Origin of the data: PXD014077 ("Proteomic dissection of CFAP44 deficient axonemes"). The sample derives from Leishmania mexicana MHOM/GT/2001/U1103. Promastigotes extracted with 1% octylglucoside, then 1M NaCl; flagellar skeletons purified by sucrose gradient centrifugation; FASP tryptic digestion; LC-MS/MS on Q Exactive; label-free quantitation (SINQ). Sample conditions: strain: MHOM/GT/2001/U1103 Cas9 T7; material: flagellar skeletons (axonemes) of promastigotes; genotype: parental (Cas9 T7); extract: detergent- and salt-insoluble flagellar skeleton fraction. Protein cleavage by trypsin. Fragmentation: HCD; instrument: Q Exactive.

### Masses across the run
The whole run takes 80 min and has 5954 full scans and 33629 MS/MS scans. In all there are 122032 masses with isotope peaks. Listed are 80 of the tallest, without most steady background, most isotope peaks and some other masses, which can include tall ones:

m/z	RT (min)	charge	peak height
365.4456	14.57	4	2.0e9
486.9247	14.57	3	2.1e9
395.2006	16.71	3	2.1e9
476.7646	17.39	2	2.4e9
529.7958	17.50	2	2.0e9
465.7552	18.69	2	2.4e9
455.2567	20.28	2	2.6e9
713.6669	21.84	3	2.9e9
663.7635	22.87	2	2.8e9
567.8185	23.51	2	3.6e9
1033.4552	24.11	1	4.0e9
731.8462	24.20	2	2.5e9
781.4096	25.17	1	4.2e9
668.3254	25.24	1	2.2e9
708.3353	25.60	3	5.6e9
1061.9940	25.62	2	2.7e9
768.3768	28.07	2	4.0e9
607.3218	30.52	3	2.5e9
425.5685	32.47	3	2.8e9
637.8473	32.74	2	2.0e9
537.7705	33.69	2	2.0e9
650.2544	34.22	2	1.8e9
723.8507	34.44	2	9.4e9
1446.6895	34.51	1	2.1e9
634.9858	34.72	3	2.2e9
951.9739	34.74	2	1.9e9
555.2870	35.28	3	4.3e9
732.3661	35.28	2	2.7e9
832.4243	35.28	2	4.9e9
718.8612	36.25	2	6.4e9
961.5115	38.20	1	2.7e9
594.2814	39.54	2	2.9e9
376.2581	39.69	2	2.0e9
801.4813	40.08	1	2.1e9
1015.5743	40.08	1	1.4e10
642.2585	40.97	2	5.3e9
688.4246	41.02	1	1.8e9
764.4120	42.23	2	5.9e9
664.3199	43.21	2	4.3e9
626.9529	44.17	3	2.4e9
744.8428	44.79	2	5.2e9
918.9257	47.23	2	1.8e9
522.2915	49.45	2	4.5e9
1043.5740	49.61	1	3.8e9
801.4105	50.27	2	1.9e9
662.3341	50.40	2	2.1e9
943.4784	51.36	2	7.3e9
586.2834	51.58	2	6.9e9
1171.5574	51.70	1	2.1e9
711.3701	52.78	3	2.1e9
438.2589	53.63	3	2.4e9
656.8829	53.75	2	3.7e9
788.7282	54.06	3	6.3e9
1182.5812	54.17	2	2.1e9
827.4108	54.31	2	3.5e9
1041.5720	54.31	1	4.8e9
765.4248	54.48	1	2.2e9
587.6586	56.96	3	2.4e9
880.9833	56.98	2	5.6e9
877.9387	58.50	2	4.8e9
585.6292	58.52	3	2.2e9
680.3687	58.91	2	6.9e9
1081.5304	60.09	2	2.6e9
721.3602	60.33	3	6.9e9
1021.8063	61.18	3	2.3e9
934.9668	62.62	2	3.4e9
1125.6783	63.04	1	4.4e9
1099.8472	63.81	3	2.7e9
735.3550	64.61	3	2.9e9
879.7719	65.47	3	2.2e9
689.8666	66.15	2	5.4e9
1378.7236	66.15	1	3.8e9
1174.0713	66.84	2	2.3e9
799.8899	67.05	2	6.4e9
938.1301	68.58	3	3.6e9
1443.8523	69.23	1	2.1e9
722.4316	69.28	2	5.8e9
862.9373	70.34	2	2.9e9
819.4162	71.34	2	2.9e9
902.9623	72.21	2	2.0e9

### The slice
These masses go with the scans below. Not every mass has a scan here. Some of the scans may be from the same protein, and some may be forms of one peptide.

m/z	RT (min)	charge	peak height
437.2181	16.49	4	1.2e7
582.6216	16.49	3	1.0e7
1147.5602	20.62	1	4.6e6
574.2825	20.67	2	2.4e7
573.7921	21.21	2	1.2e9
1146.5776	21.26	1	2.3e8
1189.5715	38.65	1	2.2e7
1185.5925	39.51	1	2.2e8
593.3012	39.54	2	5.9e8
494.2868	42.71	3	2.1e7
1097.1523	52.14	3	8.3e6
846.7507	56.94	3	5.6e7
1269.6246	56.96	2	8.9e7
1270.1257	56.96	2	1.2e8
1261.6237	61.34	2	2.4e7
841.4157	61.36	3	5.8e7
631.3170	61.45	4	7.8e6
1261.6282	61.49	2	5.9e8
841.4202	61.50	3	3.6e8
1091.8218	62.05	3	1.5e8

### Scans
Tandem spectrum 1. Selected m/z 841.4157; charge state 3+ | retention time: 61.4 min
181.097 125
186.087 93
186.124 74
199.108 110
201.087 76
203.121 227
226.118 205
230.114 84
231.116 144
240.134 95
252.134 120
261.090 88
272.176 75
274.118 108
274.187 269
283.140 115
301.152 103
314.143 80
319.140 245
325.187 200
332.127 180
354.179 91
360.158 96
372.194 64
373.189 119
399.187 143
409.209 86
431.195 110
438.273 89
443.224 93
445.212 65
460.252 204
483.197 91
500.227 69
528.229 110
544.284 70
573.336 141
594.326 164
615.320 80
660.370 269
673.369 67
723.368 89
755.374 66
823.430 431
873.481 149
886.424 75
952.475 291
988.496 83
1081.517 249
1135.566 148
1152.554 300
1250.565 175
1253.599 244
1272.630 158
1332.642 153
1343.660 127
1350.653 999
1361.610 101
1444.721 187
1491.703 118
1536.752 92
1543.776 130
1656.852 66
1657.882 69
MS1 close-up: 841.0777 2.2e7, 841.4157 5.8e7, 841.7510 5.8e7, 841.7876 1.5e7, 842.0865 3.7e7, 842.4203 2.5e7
Explained peaks: y2 +VR = 274.187 | y4 +GE = 460.252 | y5 +L = 573.336 | y6 +S = 660.370 | y7 +Y = 823.430 | y8 +E = 952.475 | y9 +E = 1081.517 | y10 +A = 1152.554 | y11 +T = 1253.599 | y12 +P = 1350.653 | y14 +SV = 1536.752 | b2 +VM = 231.116 | b3 +E = 360.158 | b4 +A = 431.195 | b5 +L = 544.284 | b6 +A = 615.320 | y4-NH3 = 443.224 | y12-H2O = 1332.642 | b8-H2O = 755.374 | a2 = 203.121 | int(PT-H2O) = 181.097 | int(PT) = 199.108 | int(EA) = 201.087 | int(AGT) = 230.114 | int(ME) = 261.090 | int(NVS-H2O) = 283.140 | int(NVS) = 301.152 | int(MEA) = 332.127 | int(PTAE) = 399.187 | int(MEAL) = 445.212 | int(PTAEE) = 528.229
Interpretation: VMEALAGTNVSVPTAEEYSLGEVR - 90%

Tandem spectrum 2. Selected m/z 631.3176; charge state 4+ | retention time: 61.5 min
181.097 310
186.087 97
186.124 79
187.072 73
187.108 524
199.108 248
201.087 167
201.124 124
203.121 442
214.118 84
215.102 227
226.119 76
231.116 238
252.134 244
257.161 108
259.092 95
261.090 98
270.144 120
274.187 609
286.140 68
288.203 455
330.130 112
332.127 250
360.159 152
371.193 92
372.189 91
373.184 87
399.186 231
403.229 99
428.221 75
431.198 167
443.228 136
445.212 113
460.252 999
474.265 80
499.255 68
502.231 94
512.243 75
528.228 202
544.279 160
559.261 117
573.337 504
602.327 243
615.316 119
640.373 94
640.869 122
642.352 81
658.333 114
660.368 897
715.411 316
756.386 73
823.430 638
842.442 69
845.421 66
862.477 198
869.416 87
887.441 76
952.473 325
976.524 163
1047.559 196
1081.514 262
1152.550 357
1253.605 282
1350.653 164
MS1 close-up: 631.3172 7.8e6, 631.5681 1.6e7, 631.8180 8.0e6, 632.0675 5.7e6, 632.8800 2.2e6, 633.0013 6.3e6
Same neutral mass as scan 1, at another charge and at about the same time. Shared peaks include that scan's y5, y6, y7, y8, y9, y10, y11 and y12.
Explained peaks: y2 +VR = 274.187 | y3 +E = 403.229 | y4 +G = 460.252 | y5 +L = 573.337 | y6 +S = 660.368 | y7 +Y = 823.430 | y8 +E = 952.473 | y9 +E = 1081.514 | y10 +A = 1152.550 | y11 +T = 1253.605 | y12 +P = 1350.653 | b2 +VM = 231.116 | b3 +E = 360.159 | b4 +A = 431.198 | b5 +L = 544.279 | b6 +A = 615.316 | y2-NH3 = 257.161 | y4-NH3 = 443.228 | y6-H2O = 642.352 | b9-H2O = 869.416 | a2 = 203.121 | int(PT-H2O) = 181.097 | int(NV-CO) = 186.124 | int(GE) = 187.072 | int(VS) = 187.108 | int(PT) = 199.108 | int(EA) = 201.087 | int(SL) = 201.124 | int(NV) = 214.118 | int(PTA-H2O) = 252.134 | int(EE) = 259.092 | int(ME) = 261.090 | int(PTA) = 270.144 | int(GEV) = 286.140 | int(AEE) = 330.130 | int(MEA) = 332.127 | int(GTNV) = 372.189 | int(PTAE) = 399.186 | int(MEAL) = 445.212 | int(PTAEE) = 528.228
Interpretation: VMEALAGTNVSVPTAEEYSLGEVR - 99%

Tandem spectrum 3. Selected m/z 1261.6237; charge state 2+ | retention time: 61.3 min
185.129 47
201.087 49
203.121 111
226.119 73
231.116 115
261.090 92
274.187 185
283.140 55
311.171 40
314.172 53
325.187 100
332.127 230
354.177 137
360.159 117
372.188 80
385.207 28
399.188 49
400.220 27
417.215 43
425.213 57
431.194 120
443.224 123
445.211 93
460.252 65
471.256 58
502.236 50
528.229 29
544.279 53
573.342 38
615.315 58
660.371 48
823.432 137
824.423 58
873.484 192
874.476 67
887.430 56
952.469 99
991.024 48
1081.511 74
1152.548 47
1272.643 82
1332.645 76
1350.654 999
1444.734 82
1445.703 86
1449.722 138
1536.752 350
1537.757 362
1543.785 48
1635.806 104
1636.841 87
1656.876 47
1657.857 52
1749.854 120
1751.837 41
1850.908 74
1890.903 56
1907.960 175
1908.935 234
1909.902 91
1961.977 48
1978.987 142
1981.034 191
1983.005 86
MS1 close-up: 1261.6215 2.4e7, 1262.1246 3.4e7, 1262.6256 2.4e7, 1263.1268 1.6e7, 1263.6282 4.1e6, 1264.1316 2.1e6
The same neutral mass as scan 1, in a different charge state and at about the same time. Recurring here: scan 1's y5, y6, y7, y8, y9, y10, y12 and y14.
Explained peaks: y2 +VR = 274.187 | y4 +GE = 460.252 | y5 +L = 573.342 | y6 +S = 660.371 | y7 +Y = 823.432 | y8 +E = 952.469 | y9 +E = 1081.511 | y10 +A = 1152.548 | y12 +PT = 1350.654 | y13 +V = 1449.722 | y14 +S = 1536.752 | y15 +V = 1635.806 | y16 +N = 1749.854 | y17 +T = 1850.908 | y18 +G = 1907.960 | y19 +A = 1978.987 | b2 +VM = 231.116 | b3 +E = 360.159 | b4 +A = 431.194 | b5 +L = 544.279 | b6 +A = 615.315 | b9 +GTN = 887.430 | y4-NH3 = 443.224 | y12-H2O = 1332.645 | y18-NH3 = 1890.903 | y19-NH3 = 1961.977 | a2 = 203.121 | int(AL) = 185.129 | int(EA) = 201.087 | int(ME) = 261.090 | int(EAL) = 314.172 | int(MEA) = 332.127 | int(GTNV) = 372.188 | int(EALA) = 385.207 | int(PTAE) = 399.188 | int(NVSV) = 400.220 | int(MEAL) = 445.211 | int(PTAEE) = 528.229 | y14 M+1 = 1537.757
Interpretation: VMEALAGTNVSVPTAEEYSLGEVR - 99%

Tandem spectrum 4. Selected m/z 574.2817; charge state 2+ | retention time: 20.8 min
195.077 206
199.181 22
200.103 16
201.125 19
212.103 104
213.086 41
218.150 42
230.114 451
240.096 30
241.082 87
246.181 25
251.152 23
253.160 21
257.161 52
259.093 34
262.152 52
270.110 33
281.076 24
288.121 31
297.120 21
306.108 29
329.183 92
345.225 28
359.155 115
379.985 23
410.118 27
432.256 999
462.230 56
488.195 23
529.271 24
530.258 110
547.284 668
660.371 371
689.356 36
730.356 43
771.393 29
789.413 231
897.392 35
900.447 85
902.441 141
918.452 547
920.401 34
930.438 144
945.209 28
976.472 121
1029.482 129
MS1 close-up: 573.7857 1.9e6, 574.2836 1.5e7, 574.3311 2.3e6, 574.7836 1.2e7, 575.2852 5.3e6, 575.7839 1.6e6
Explained peaks: y3 +AVR = 345.225 | y4 +S = 432.256 | y5 +N(deam) = 547.284 | y6 +I = 660.371 | y7 +E = 789.413 | y8 +E = 918.452 | b2 +TQ = 230.114 | b3 +E = 359.155 | b4 +E = 488.195 | y2-NH3 = 257.161 | y5-H2O = 529.271 | y5-NH3 = 530.258 | y7-H2O = 771.393 | y8-H2O = 900.447 | y9-NH3 = 1029.482 | b2-H2O = 212.103 | b2-NH3 = 213.086 | int(EE-H2O) = 241.082 | int(EE) = 259.093
Interpretation: TQEEIN(deam)SAVR - 99%

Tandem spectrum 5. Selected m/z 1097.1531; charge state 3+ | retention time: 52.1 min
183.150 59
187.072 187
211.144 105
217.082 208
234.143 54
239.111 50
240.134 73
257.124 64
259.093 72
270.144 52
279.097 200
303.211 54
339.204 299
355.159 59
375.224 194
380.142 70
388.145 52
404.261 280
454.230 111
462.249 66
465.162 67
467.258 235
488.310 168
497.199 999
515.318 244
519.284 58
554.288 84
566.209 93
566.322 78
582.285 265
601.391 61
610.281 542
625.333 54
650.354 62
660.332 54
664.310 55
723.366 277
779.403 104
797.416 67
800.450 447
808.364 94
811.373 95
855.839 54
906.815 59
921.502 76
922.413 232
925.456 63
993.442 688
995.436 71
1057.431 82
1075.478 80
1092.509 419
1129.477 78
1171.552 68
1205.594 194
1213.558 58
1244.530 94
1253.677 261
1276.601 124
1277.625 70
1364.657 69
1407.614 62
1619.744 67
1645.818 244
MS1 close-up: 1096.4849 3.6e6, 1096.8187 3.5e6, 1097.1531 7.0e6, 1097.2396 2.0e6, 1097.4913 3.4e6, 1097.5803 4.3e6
Explained peaks: y2 +KR = 303.211 | y3 +T = 404.261 | y4 +D = 519.284 | y6 +C(cam)E = 808.364 | y7 +N = 922.413 | y8 +A = 993.442 | y9 +V = 1092.509 | y10 +L = 1205.594 | b2 +DA = 187.072 | b4 +YD = 465.162 | b5 +T = 566.209 | y9-NH3 = 1075.478 | int(PLQ) = 339.204 | int(YDT) = 380.142 | int(PLQQ) = 467.258
Interpretation: DAYDTPLQQVTEEDGDM(ox)SALVANC(cam)EDTKR at M+2 - 90%

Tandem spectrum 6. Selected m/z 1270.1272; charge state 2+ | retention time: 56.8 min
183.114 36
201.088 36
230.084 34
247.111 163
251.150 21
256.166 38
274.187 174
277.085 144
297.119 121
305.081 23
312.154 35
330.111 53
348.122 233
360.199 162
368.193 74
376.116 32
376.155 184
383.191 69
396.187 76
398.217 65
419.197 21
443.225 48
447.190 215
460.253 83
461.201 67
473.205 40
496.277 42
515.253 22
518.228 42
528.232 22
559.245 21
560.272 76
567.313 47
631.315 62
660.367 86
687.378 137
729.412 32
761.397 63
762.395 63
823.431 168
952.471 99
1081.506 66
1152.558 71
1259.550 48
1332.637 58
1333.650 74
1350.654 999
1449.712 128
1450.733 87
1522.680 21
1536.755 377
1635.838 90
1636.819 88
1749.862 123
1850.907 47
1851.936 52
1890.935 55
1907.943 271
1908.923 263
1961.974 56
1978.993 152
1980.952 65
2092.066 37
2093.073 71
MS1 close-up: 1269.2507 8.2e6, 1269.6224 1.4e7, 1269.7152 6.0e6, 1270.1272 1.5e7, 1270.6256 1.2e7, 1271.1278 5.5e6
Explained peaks: y2 +VR = 274.187 | y4 +GE = 460.253 | y6 +SL = 660.367 | y7 +Y = 823.431 | y8 +E = 952.471 | y9 +E = 1081.506 | y10 +A = 1152.558 | y12 +PT = 1350.654 | y13 +V = 1449.712 | y14 +S = 1536.755 | y15 +V = 1635.838 | y16 +N = 1749.862 | y17 +T = 1850.907 | y18 +G = 1907.943 | y19 +A = 1978.993 | y20 +L = 2092.066 | b2 +VM(ox) = 247.111 | b3 +E = 376.155 | b4 +A = 447.190 | b5 +L = 560.272 | b6 +A = 631.315 | y4-NH3 = 443.225 | y12-H2O = 1332.637 | y12-NH3 = 1333.650 | y18-NH3 = 1890.935 | y19-NH3 = 1961.974 | b2-CH4SO = 183.114 | b3-CH4SO = 312.154 | b4-CH4SO = 383.191 | b5-CH4SO = 496.277 | b6-CH4SO = 567.313 | a4 = 419.197 | int(EA) = 201.088 | int(ALA) = 256.166 | int(M(ox)E) = 277.085 | int(M(ox)EA-H2O) = 330.111 | int(M(ox)EA) = 348.122 | int(PTAEE) = 528.232 | y20 M+1 = 2093.073
Interpretation: VM(ox)EALAGTNVSVPTAEEYSLGEVR at M+1 - 99%

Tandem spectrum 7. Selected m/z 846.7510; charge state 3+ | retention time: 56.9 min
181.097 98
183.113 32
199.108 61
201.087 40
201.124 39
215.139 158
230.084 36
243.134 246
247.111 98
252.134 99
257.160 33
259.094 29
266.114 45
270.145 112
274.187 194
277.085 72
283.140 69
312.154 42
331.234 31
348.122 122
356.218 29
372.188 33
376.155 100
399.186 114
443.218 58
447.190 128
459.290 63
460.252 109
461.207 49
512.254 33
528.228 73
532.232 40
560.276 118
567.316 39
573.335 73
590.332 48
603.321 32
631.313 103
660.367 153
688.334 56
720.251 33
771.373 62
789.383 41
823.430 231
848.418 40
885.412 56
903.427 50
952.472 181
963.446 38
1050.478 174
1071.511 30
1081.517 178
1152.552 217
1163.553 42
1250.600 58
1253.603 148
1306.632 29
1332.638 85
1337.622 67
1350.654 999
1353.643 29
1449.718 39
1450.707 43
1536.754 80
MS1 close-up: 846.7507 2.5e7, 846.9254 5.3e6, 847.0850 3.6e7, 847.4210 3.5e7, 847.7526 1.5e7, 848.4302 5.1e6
Compared with scan 2, this peptide measures about 15.99 Da heavier. Recurring here: scan 2's y5, y6, y7, y8, y9, y10, y11 and y12. Moved by the same mass: scan 2's b2 to 247.111, b3 to 376.155, b4 to 447.190, b5 to 560.276, b6 to 631.313.
Explained peaks: y2 +VR = 274.187 | y4 +GE = 460.252 | y5 +L = 573.335 | y6 +S = 660.367 | y7 +Y = 823.430 | y8 +E = 952.472 | y9 +E = 1081.517 | y10 +A = 1152.552 | y11 +T = 1253.603 | y12 +P = 1350.654 | y13 +V = 1449.718 | y14 +S = 1536.754 | b2 +VM(ox) = 247.111 | b3 +E = 376.155 | b4 +A = 447.190 | b5 +L = 560.276 | b6 +A = 631.313 | b7 +G = 688.334 | b8 +T = 789.383 | b9 +N = 903.427 | y2-NH3 = 257.160 | y12-H2O = 1332.638 | b2-CH4SO = 183.113 | b3-CH4SO = 312.154 | b6-CH4SO = 567.316 | b8-H2O = 771.373 | b9-H2O = 885.412 | b11-H2O = 1071.511 | a6 = 603.321 | int(PT-H2O) = 181.097 | int(PT) = 199.108 | int(EA) = 201.087 | int(SL) = 201.124 | int(PTA-H2O) = 252.134 | int(EE) = 259.094 | int(PTA) = 270.145 | int(M(ox)E) = 277.085 | int(M(ox)EA) = 348.122 | int(GTNV) = 372.188 | int(PTAE) = 399.186 | int(M(ox)EAL) = 461.207 | int(PTAEE) = 528.228
Interpretation: VM(ox)EALAGTNVSVPTAEEYSLGEVR - 99%
Probable co-eluting peptide: LELSSISDEEMGALAK [z=2] - b2 = 243.134 | y3 = 331.234 | b3 = 356.218 | y5 = 459.290 | y6 = 590.332 | y8 = 848.418 | y9 = 963.446 | y10 = 1050.478 | y12 = 1250.600 | y13 = 1337.622 | y14 = 1450.707

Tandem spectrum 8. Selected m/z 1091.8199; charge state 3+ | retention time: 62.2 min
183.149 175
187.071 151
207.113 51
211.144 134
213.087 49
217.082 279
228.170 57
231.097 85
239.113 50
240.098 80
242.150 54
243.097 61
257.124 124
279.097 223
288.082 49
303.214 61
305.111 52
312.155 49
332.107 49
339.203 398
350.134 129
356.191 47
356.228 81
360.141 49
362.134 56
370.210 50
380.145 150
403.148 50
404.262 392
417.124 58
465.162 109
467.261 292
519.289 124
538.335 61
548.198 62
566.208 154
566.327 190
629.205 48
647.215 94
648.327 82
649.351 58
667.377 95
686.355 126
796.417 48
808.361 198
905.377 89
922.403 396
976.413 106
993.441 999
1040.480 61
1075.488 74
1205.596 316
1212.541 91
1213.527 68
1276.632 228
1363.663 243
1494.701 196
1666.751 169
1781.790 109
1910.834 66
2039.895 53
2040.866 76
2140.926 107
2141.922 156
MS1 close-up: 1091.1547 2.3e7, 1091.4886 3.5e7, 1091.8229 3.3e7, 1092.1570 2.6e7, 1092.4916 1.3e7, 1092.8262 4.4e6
Explained peaks: y2 +KR = 303.214 | y3 +T = 404.262 | y4 +D = 519.289 | y5 +E = 648.327 | y6 +C(cam) = 808.361 | y7 +N = 922.403 | y8 +A = 993.441 | y10 +LV = 1205.596 | y11 +A = 1276.632 | y12 +S = 1363.663 | y13 +M = 1494.701 | y15 +GD = 1666.751 | y16 +D = 1781.790 | y17 +E = 1910.834 | y19 +TE = 2140.926 | b2 +DA = 187.071 | b3 +Y = 350.134 | b4 +D = 465.162 | b5 +T = 566.208 | y7-NH3 = 905.377 | y8-NH3 = 976.413 | y9-NH3 = 1075.488 | b5-H2O = 548.198 | int(PL-CO) = 183.149 | int(PL) = 211.144 | int(TE-H2O) = 213.087 | int(DT) = 217.082 | int(TE) = 231.097 | int(LQ) = 242.150 | int(QQ) = 257.124 | int(YD) = 279.097 | int(DGD) = 288.082 | int(PLQ) = 339.203 | int(QQV) = 356.191 | int(TEE) = 360.141 | int(YDT-H2O) = 362.134 | int(LQQ) = 370.210 | int(YDT) = 380.145 | int(EDGD) = 417.124 | int(PLQQ) = 467.261 | int(PLQQV) = 566.327 | int(PLQQVT) = 667.377 | y19 M+1 = 2141.922
Interpretation: DAYDTPLQQVTEEDGDMSALVANC(cam)EDTKR at M+2 - 98%

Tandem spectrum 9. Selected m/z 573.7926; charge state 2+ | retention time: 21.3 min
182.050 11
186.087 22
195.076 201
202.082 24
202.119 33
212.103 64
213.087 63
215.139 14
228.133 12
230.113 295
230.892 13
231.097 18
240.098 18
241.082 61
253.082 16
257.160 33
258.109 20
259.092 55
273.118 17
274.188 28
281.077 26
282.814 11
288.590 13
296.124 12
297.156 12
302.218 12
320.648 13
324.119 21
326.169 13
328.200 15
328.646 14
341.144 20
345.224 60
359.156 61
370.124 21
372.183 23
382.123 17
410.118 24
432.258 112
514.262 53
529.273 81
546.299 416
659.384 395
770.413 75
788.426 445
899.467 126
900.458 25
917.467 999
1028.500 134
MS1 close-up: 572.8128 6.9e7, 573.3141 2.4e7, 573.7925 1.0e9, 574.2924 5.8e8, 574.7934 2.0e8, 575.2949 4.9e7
Compared with scan 4, the neutral mass is about 0.98 Da lighter. The peaks in common include scan 4's b2, b3, y3 and y4. Shifted by that mass: scan 4's y5 to 546.299, y6 to 659.384, y7 to 788.426, y8 to 917.467.
Explained peaks: y2 +VR = 274.188 | y3 +A = 345.224 | y4 +S = 432.258 | y5 +N = 546.299 | y6 +I = 659.384 | y7 +E = 788.426 | y8 +E = 917.467 | b2 +TQ = 230.113 | b3 +E = 359.156 | y2-NH3 = 257.160 | y3-NH3 = 328.200 | y5-NH3 = 529.273 | y7-H2O = 770.413 | y9-NH3 = 1028.500 | y9-H2O²⁺ = 514.262 | b2-H2O = 212.103 | b2-NH3 = 213.087 | b3-H2O = 341.144 | a2 = 202.119 | int(NS) = 202.082 | int(IN) = 228.133 | int(EE-CO) = 231.097 | int(QE-H2O) = 240.098 | int(EE-H2O) = 241.082 | int(QE) = 258.109 | int(EE) = 259.092 | int(NSA) = 273.118
Interpretation: TQEEINSAVR - 99%

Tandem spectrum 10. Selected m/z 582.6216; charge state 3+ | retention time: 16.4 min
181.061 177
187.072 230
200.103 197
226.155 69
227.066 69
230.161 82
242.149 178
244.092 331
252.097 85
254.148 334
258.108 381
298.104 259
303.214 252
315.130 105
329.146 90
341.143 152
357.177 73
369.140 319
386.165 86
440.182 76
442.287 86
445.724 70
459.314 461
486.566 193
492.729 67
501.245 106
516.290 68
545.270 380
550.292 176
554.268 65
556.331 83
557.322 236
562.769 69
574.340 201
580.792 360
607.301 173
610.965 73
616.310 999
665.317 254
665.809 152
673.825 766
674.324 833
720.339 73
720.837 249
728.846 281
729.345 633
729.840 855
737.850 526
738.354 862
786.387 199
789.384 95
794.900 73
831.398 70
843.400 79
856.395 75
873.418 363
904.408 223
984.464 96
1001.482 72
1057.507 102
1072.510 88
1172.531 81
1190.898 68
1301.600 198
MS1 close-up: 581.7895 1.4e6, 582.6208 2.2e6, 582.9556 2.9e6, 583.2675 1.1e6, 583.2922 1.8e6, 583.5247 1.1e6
Explained peaks: y2 +KR = 303.214 | y3 +R = 459.314 | y3²⁺ = 230.161 | y4 +D = 574.340 | y7²⁺ +SND = 445.724 | y9²⁺ +AQ = 545.270 | y10²⁺ +A = 580.792 | y11²⁺ +A = 616.310 | y12²⁺ +D = 673.825 | y13²⁺ +Q = 737.850 | b11 = 1057.507 | b12 +D = 1172.531 | b15²⁺ +DRK = 786.387 | y3-NH3 = 442.287 | y4-H2O = 556.331 | y4-NH3 = 557.322 | y7-NH3 = 873.418 | y8-NH3 = 1001.482 | y8-NH3²⁺ = 501.245 | y9-NH3 = 1072.510 | y11-H2O²⁺ = 607.301 | y12-NH3²⁺ = 665.317 | y13-H2O²⁺ = 728.846 | y13-NH3²⁺ = 729.345 | b3-H2O = 254.148 | int(DA) = 187.072 | int(AQ) = 200.103 | int(IQ) = 242.149 | int(QD) = 244.092 | int(DAA) = 258.108 | int(QDA) = 315.130 | int(DAAA) = 329.146 | int(IQD) = 357.177 | int(QDAA) = 386.165 | y12²⁺ M+1 = 674.324 | y13²⁺ M+1 = 738.354
Interpretation: ASIQDAAAQSNDDRKR - 99%

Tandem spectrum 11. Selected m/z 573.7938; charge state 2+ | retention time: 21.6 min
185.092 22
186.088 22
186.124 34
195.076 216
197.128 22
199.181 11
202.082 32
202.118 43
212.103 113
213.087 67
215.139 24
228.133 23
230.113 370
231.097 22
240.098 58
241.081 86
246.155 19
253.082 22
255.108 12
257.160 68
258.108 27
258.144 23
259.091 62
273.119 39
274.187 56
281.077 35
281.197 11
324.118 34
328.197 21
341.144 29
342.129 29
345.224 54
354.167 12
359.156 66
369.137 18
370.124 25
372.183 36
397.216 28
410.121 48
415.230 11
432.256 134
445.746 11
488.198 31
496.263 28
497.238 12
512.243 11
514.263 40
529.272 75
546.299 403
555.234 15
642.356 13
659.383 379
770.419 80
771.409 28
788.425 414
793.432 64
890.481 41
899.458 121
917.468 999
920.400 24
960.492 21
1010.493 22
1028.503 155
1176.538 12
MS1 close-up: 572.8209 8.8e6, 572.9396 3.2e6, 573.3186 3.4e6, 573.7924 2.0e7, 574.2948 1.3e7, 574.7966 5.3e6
Same precursor as scan 9 and at about the same time. Recurring here: scan 9's b3, y2, y3, y4, y5, y6, y7 and y8.
Explained peaks: y2 +VR = 274.187 | y3 +A = 345.224 | y4 +S = 432.256 | y5 +N = 546.299 | y6 +I = 659.383 | y7 +E = 788.425 | y8 +E = 917.468 | b2 +TQ = 230.113 | b3 +E = 359.156 | b4 +E = 488.198 | y2-NH3 = 257.160 | y3-NH3 = 328.197 | y4-NH3 = 415.230 | y5-NH3 = 529.272 | y6-NH3 = 642.356 | y7-H2O = 770.419 | y8-H2O = 899.458 | y9-NH3 = 1028.503 | y9-H2O²⁺ = 514.263 | b2-H2O = 212.103 | b2-NH3 = 213.087 | b3-H2O = 341.144 | b3-NH3 = 342.129 | a2 = 202.118 | int(NS) = 202.082 | int(IN) = 228.133 | int(EE-CO) = 231.097 | int(QE-H2O) = 240.098 | int(EE-H2O) = 241.081 | int(NSA-H2O) = 255.108 | int(QE) = 258.108 | int(SAV) = 258.144 | int(EE) = 259.091 | int(NSA) = 273.119
Interpretation: TQEEINSAVR - 99%

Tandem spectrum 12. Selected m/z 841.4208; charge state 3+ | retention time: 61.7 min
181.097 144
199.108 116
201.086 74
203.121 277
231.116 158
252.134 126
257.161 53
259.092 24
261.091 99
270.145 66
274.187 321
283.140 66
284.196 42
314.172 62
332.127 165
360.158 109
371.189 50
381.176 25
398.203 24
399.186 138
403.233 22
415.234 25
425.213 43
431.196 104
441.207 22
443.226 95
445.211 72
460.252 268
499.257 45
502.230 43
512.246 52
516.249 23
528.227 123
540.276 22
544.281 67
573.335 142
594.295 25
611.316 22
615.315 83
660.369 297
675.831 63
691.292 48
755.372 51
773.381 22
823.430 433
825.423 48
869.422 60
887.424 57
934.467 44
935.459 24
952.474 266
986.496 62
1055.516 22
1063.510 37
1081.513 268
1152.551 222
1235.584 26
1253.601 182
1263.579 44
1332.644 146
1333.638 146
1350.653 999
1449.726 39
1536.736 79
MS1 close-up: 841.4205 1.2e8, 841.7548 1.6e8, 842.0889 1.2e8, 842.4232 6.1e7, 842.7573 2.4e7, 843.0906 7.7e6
The same neutral mass as scan 2, in a different charge state and at about the same time. Shared peaks include scan 2's y5, y6, y7, y8, y9, y10, y11 and y12.
Explained peaks: y2 +VR = 274.187 | y3 +E = 403.233 | y4 +G = 460.252 | y5 +L = 573.335 | y6 +S = 660.369 | y7 +Y = 823.430 | y8 +E = 952.474 | y9 +E = 1081.513 | y10 +A = 1152.551 | y11 +T = 1253.601 | y12 +P = 1350.653 | y12²⁺ = 675.831 | y13 +V = 1449.726 | b2 +VM = 231.116 | b3 +E = 360.158 | b4 +A = 431.196 | b5 +L = 544.281 | b6 +A = 615.315 | b8 +GT = 773.381 | b9 +N = 887.424 | b10 +V = 986.496 | y2-NH3 = 257.161 | y4-NH3 = 443.226 | y8-H2O = 934.467 | y9-H2O = 1063.510 | y11-H2O = 1235.584 | y12-H2O = 1332.644 | y12-NH3 = 1333.638 | b8-H2O = 755.372 | b9-H2O = 869.422 | b11-H2O = 1055.516 | a2 = 203.121 | int(PT-H2O) = 181.097 | int(PT) = 199.108 | int(EA) = 201.086 | int(PTA-H2O) = 252.134 | int(EE) = 259.092 | int(ME) = 261.091 | int(PTA) = 270.145 | int(EAL) = 314.172 | int(MEA) = 332.127 | int(PTAE) = 399.186 | int(MEAL) = 445.211 | int(PTAEE) = 528.227 | int(PTAEEY) = 691.292
Interpretation: VMEALAGTNVSVPTAEEYSLGEVR - 99%

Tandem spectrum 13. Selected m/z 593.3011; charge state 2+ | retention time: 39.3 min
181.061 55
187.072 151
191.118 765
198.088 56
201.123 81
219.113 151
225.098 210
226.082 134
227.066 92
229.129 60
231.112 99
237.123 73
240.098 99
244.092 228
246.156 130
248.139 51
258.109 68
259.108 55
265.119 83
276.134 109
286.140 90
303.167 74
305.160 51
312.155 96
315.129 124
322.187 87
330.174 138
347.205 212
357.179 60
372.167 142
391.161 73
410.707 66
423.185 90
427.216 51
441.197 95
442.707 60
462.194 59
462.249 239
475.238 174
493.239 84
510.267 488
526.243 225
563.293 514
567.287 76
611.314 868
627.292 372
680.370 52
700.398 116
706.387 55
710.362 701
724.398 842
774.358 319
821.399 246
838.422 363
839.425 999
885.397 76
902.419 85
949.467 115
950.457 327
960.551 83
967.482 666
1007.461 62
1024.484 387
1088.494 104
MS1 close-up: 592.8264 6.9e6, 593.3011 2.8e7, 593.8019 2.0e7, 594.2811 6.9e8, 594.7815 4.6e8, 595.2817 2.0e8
Explained peaks: y2 +AR = 246.156 | y3 +T = 347.205 | y4 +Y = 510.267 | y5 +T = 611.314 | y6 +L = 724.398 | y7 +D = 839.425 | y8 +Q = 967.482 | b2 +AF = 219.113 | b4 +QD = 462.194 | y2-NH3 = 229.129 | y3-NH3 = 330.174 | y4-NH3 = 493.239 | y6-H2O = 706.387 | y8-H2O = 949.467 | y8-NH3 = 950.457 | y8-H2O²⁺ = 475.238 | a2 = 191.118 | int(TY-CO) = 237.123 | int(QD) = 244.092 | int(FQ-CO) = 248.139 | int(TY) = 265.119 | int(FQ) = 276.134 | int(QDL) = 357.179 | int(FQD) = 391.161
Interpretation: AFQDLTYTAR - 99%
Probable co-eluting peptide: VGEQFTGM(ox)FR [z=2] - b3 = 286.140 | y2 = 322.187 | y4 = 526.243 | y5 = 627.292 | y6 = 774.358 | y7 = 902.419

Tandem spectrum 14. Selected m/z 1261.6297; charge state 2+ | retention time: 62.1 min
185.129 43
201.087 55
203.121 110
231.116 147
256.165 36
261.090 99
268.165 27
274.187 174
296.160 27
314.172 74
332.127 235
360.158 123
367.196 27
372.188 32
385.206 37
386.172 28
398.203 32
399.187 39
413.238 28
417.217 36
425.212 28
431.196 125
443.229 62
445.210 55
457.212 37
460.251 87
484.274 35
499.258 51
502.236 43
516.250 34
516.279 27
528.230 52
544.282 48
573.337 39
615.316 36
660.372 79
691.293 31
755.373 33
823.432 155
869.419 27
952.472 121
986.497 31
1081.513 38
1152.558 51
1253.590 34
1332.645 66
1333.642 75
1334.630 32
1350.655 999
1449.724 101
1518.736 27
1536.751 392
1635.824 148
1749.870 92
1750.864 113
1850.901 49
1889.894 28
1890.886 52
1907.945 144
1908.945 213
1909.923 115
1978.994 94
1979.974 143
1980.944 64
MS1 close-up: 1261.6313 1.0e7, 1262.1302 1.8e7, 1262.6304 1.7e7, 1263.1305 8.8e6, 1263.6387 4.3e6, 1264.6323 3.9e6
The same neutral mass as scan 2, in a different charge state. Shared peaks include scan 2's y5, y6, y7, y8, y9, y10, y11 and y12.
Explained peaks: y2 +VR = 274.187 | y4 +GE = 460.251 | y5 +L = 573.337 | y6 +S = 660.372 | y7 +Y = 823.432 | y8 +E = 952.472 | y9 +E = 1081.513 | y10 +A = 1152.558 | y11 +T = 1253.590 | y12 +P = 1350.655 | y13 +V = 1449.724 | y14 +S = 1536.751 | y15 +V = 1635.824 | y16 +N = 1749.870 | y17 +T = 1850.901 | y18 +G = 1907.945 | b2 +VM = 231.116 | b3 +E = 360.158 | b4 +A = 431.196 | b5 +L = 544.282 | b6 +A = 615.316 | b10 = 986.497 | y4-NH3 = 443.229 | y12-H2O = 1332.645 | y14-H2O = 1518.736 | b8-H2O = 755.373 | b9-H2O = 869.419 | a2 = 203.121 | int(AL) = 185.129 | int(EA) = 201.087 | int(ALA) = 256.165 | int(ME) = 261.090 | int(EAL-H2O) = 296.160 | int(EAL) = 314.172 | int(MEA) = 332.127 | int(GTNV) = 372.188 | int(EALA) = 385.206 | int(PTAE) = 399.187 | int(MEAL) = 445.210 | int(PTAEE) = 528.230 | int(PTAEEY) = 691.293 | y12-H2O M+1 = 1333.642 | y16 M+1 = 1750.864 | y18 M+1 = 1908.945
Interpretation: VMEALAGTNVSVPTAEEYSLGEVR - 99%

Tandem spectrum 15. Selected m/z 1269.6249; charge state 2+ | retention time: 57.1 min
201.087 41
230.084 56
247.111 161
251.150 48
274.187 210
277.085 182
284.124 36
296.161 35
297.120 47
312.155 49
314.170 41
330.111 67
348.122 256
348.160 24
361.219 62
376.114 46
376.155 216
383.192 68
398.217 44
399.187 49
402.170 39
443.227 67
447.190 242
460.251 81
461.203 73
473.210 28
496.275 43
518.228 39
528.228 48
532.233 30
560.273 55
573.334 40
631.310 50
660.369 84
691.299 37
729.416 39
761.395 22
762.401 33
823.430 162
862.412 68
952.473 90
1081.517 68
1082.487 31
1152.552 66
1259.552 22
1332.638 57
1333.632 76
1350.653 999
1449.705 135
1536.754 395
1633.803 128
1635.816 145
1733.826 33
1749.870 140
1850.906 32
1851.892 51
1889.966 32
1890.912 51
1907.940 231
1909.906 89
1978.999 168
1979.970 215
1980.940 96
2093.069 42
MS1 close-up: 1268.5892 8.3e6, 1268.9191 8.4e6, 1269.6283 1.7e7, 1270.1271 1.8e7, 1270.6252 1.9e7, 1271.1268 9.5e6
Same neutral mass as scan 7, in a different charge state and at about the same time. Shared peaks include scan 7's y6, y7, y8, y9, y10, y12, y13 and y14.
Explained peaks: y2 +VR = 274.187 | y4 +GE = 460.251 | y5 +L = 573.334 | y6 +S = 660.369 | y7 +Y = 823.430 | y8 +E = 952.473 | y9 +E = 1081.517 | y10 +A = 1152.552 | y12 +PT = 1350.653 | y13 +V = 1449.705 | y14 +S = 1536.754 | y15 +V = 1635.816 | y16 +N = 1749.870 | y17 +T = 1850.906 | y18 +G = 1907.940 | b2 +VM(ox) = 247.111 | b3 +E = 376.155 | b4 +A = 447.190 | b5 +L = 560.273 | b6 +A = 631.310 | y4-NH3 = 443.227 | y12-H2O = 1332.638 | y12-NH3 = 1333.632 | y18-NH3 = 1890.912 | b3-CH4SO = 312.155 | b4-CH4SO = 383.192 | b5-CH4SO = 496.275 | a3 = 348.160 | int(EA) = 201.087 | int(M(ox)E) = 277.085 | int(EAL-H2O) = 296.161 | int(EAL) = 314.170 | int(M(ox)EA-H2O) = 330.111 | int(M(ox)EA) = 348.122 | int(PTAE) = 399.187 | int(M(ox)EAL) = 461.203 | int(PTAEE) = 528.228
Interpretation: VM(ox)EALAGTNVSVPTAEEYSLGEVR - 99%

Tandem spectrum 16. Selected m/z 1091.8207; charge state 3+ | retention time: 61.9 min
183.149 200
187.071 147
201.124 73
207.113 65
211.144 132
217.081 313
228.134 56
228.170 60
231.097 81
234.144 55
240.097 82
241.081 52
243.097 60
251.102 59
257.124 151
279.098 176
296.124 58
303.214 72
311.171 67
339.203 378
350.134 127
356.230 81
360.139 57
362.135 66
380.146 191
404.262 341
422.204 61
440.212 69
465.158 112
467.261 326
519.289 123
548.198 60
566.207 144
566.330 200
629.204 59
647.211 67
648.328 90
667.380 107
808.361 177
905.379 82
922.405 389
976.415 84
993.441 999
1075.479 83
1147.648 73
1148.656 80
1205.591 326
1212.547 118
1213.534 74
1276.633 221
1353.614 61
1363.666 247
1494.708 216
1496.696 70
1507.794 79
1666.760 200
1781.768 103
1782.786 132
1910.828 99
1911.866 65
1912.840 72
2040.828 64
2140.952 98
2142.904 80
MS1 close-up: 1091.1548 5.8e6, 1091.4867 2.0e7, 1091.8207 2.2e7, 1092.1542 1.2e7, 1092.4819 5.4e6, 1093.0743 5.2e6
Explained peaks: y2 +KR = 303.214 | y3 +T = 404.262 | y4 +D = 519.289 | y5 +E = 648.328 | y6 +C(cam) = 808.361 | y7 +N = 922.405 | y8 +A = 993.441 | y10 +LV = 1205.591 | y11 +A = 1276.633 | y12 +S = 1363.666 | y13 +M = 1494.708 | y15 +GD = 1666.760 | y16 +D = 1781.768 | y17 +E = 1910.828 | y24²⁺ = 1353.614 | b2 +DA = 187.071 | b3 +Y = 350.134 | b4 +D = 465.158 | b5 +T = 566.207 | y7-NH3 = 905.379 | y8-NH3 = 976.415 | y9-NH3 = 1075.479 | b5-H2O = 548.198 | int(PL-CO) = 183.149 | int(VT) = 201.124 | int(PL) = 211.144 | int(DT) = 217.081 | int(QV) = 228.134 | int(TE) = 231.097 | int(YD-CO) = 251.102 | int(QQ) = 257.124 | int(YD) = 279.098 | int(PLQ) = 339.203 | int(TEE) = 360.139 | int(YDT-H2O) = 362.135 | int(YDT) = 380.146 | int(PLQQ) = 467.261 | int(PLQQV) = 566.330 | int(PLQQVT) = 667.380
Interpretation: DAYDTPLQQVTEEDGDMSALVANC(cam)EDTKR at M+2 - 99%

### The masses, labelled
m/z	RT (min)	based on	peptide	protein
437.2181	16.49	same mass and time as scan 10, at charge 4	ASIQDAAAQSNDDRKR	Uncharacterized protein (E9AS67)
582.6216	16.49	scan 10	ASIQDAAAQSNDDRKR	Uncharacterized protein (E9AS67)
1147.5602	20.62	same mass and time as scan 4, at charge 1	TQEEIN(deam)SAVR	Uncharacterized protein (E9AS67)
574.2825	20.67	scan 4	TQEEIN(deam)SAVR	Uncharacterized protein (E9AS67)
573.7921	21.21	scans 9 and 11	TQEEINSAVR	Uncharacterized protein (E9AS67)
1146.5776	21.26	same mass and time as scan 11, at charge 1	TQEEINSAVR	Uncharacterized protein (E9AS67)
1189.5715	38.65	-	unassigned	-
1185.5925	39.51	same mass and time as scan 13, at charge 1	AFQDLTYTAR	Uncharacterized protein (E9AS67)
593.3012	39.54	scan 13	AFQDLTYTAR	Uncharacterized protein (E9AS67)
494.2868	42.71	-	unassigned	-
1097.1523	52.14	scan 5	DAYDTPLQQVTEEDGDM(ox)SALVANC(cam)EDTKR at M+2	Uncharacterized protein (E9AS67)
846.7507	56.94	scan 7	VM(ox)EALAGTNVSVPTAEEYSLGEVR	Uncharacterized protein (E9AS67)
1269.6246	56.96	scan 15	VM(ox)EALAGTNVSVPTAEEYSLGEVR	Uncharacterized protein (E9AS67)
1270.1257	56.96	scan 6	VM(ox)EALAGTNVSVPTAEEYSLGEVR at M+1	Uncharacterized protein (E9AS67)
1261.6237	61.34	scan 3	VMEALAGTNVSVPTAEEYSLGEVR	Uncharacterized protein (E9AS67)
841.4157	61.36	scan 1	VMEALAGTNVSVPTAEEYSLGEVR	Uncharacterized protein (E9AS67)
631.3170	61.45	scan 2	VMEALAGTNVSVPTAEEYSLGEVR	Uncharacterized protein (E9AS67)
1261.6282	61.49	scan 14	VMEALAGTNVSVPTAEEYSLGEVR	Uncharacterized protein (E9AS67)
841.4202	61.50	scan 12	VMEALAGTNVSVPTAEEYSLGEVR	Uncharacterized protein (E9AS67)
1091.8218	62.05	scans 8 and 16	DAYDTPLQQVTEEDGDMSALVANC(cam)EDTKR at M+2	Uncharacterized protein (E9AS67)

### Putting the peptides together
- Scans 1, 2, 3, 4, 5, 6, 7, 8, 9, 10, 11, 12, 13, 14, 15 and 16: 5 peptides of Uncharacterized protein (LMXM_19_1160, E9AS67). These scans cover residues 122-137, 165-174, 217-240, 258-267 and 274-302 of its 369 residues.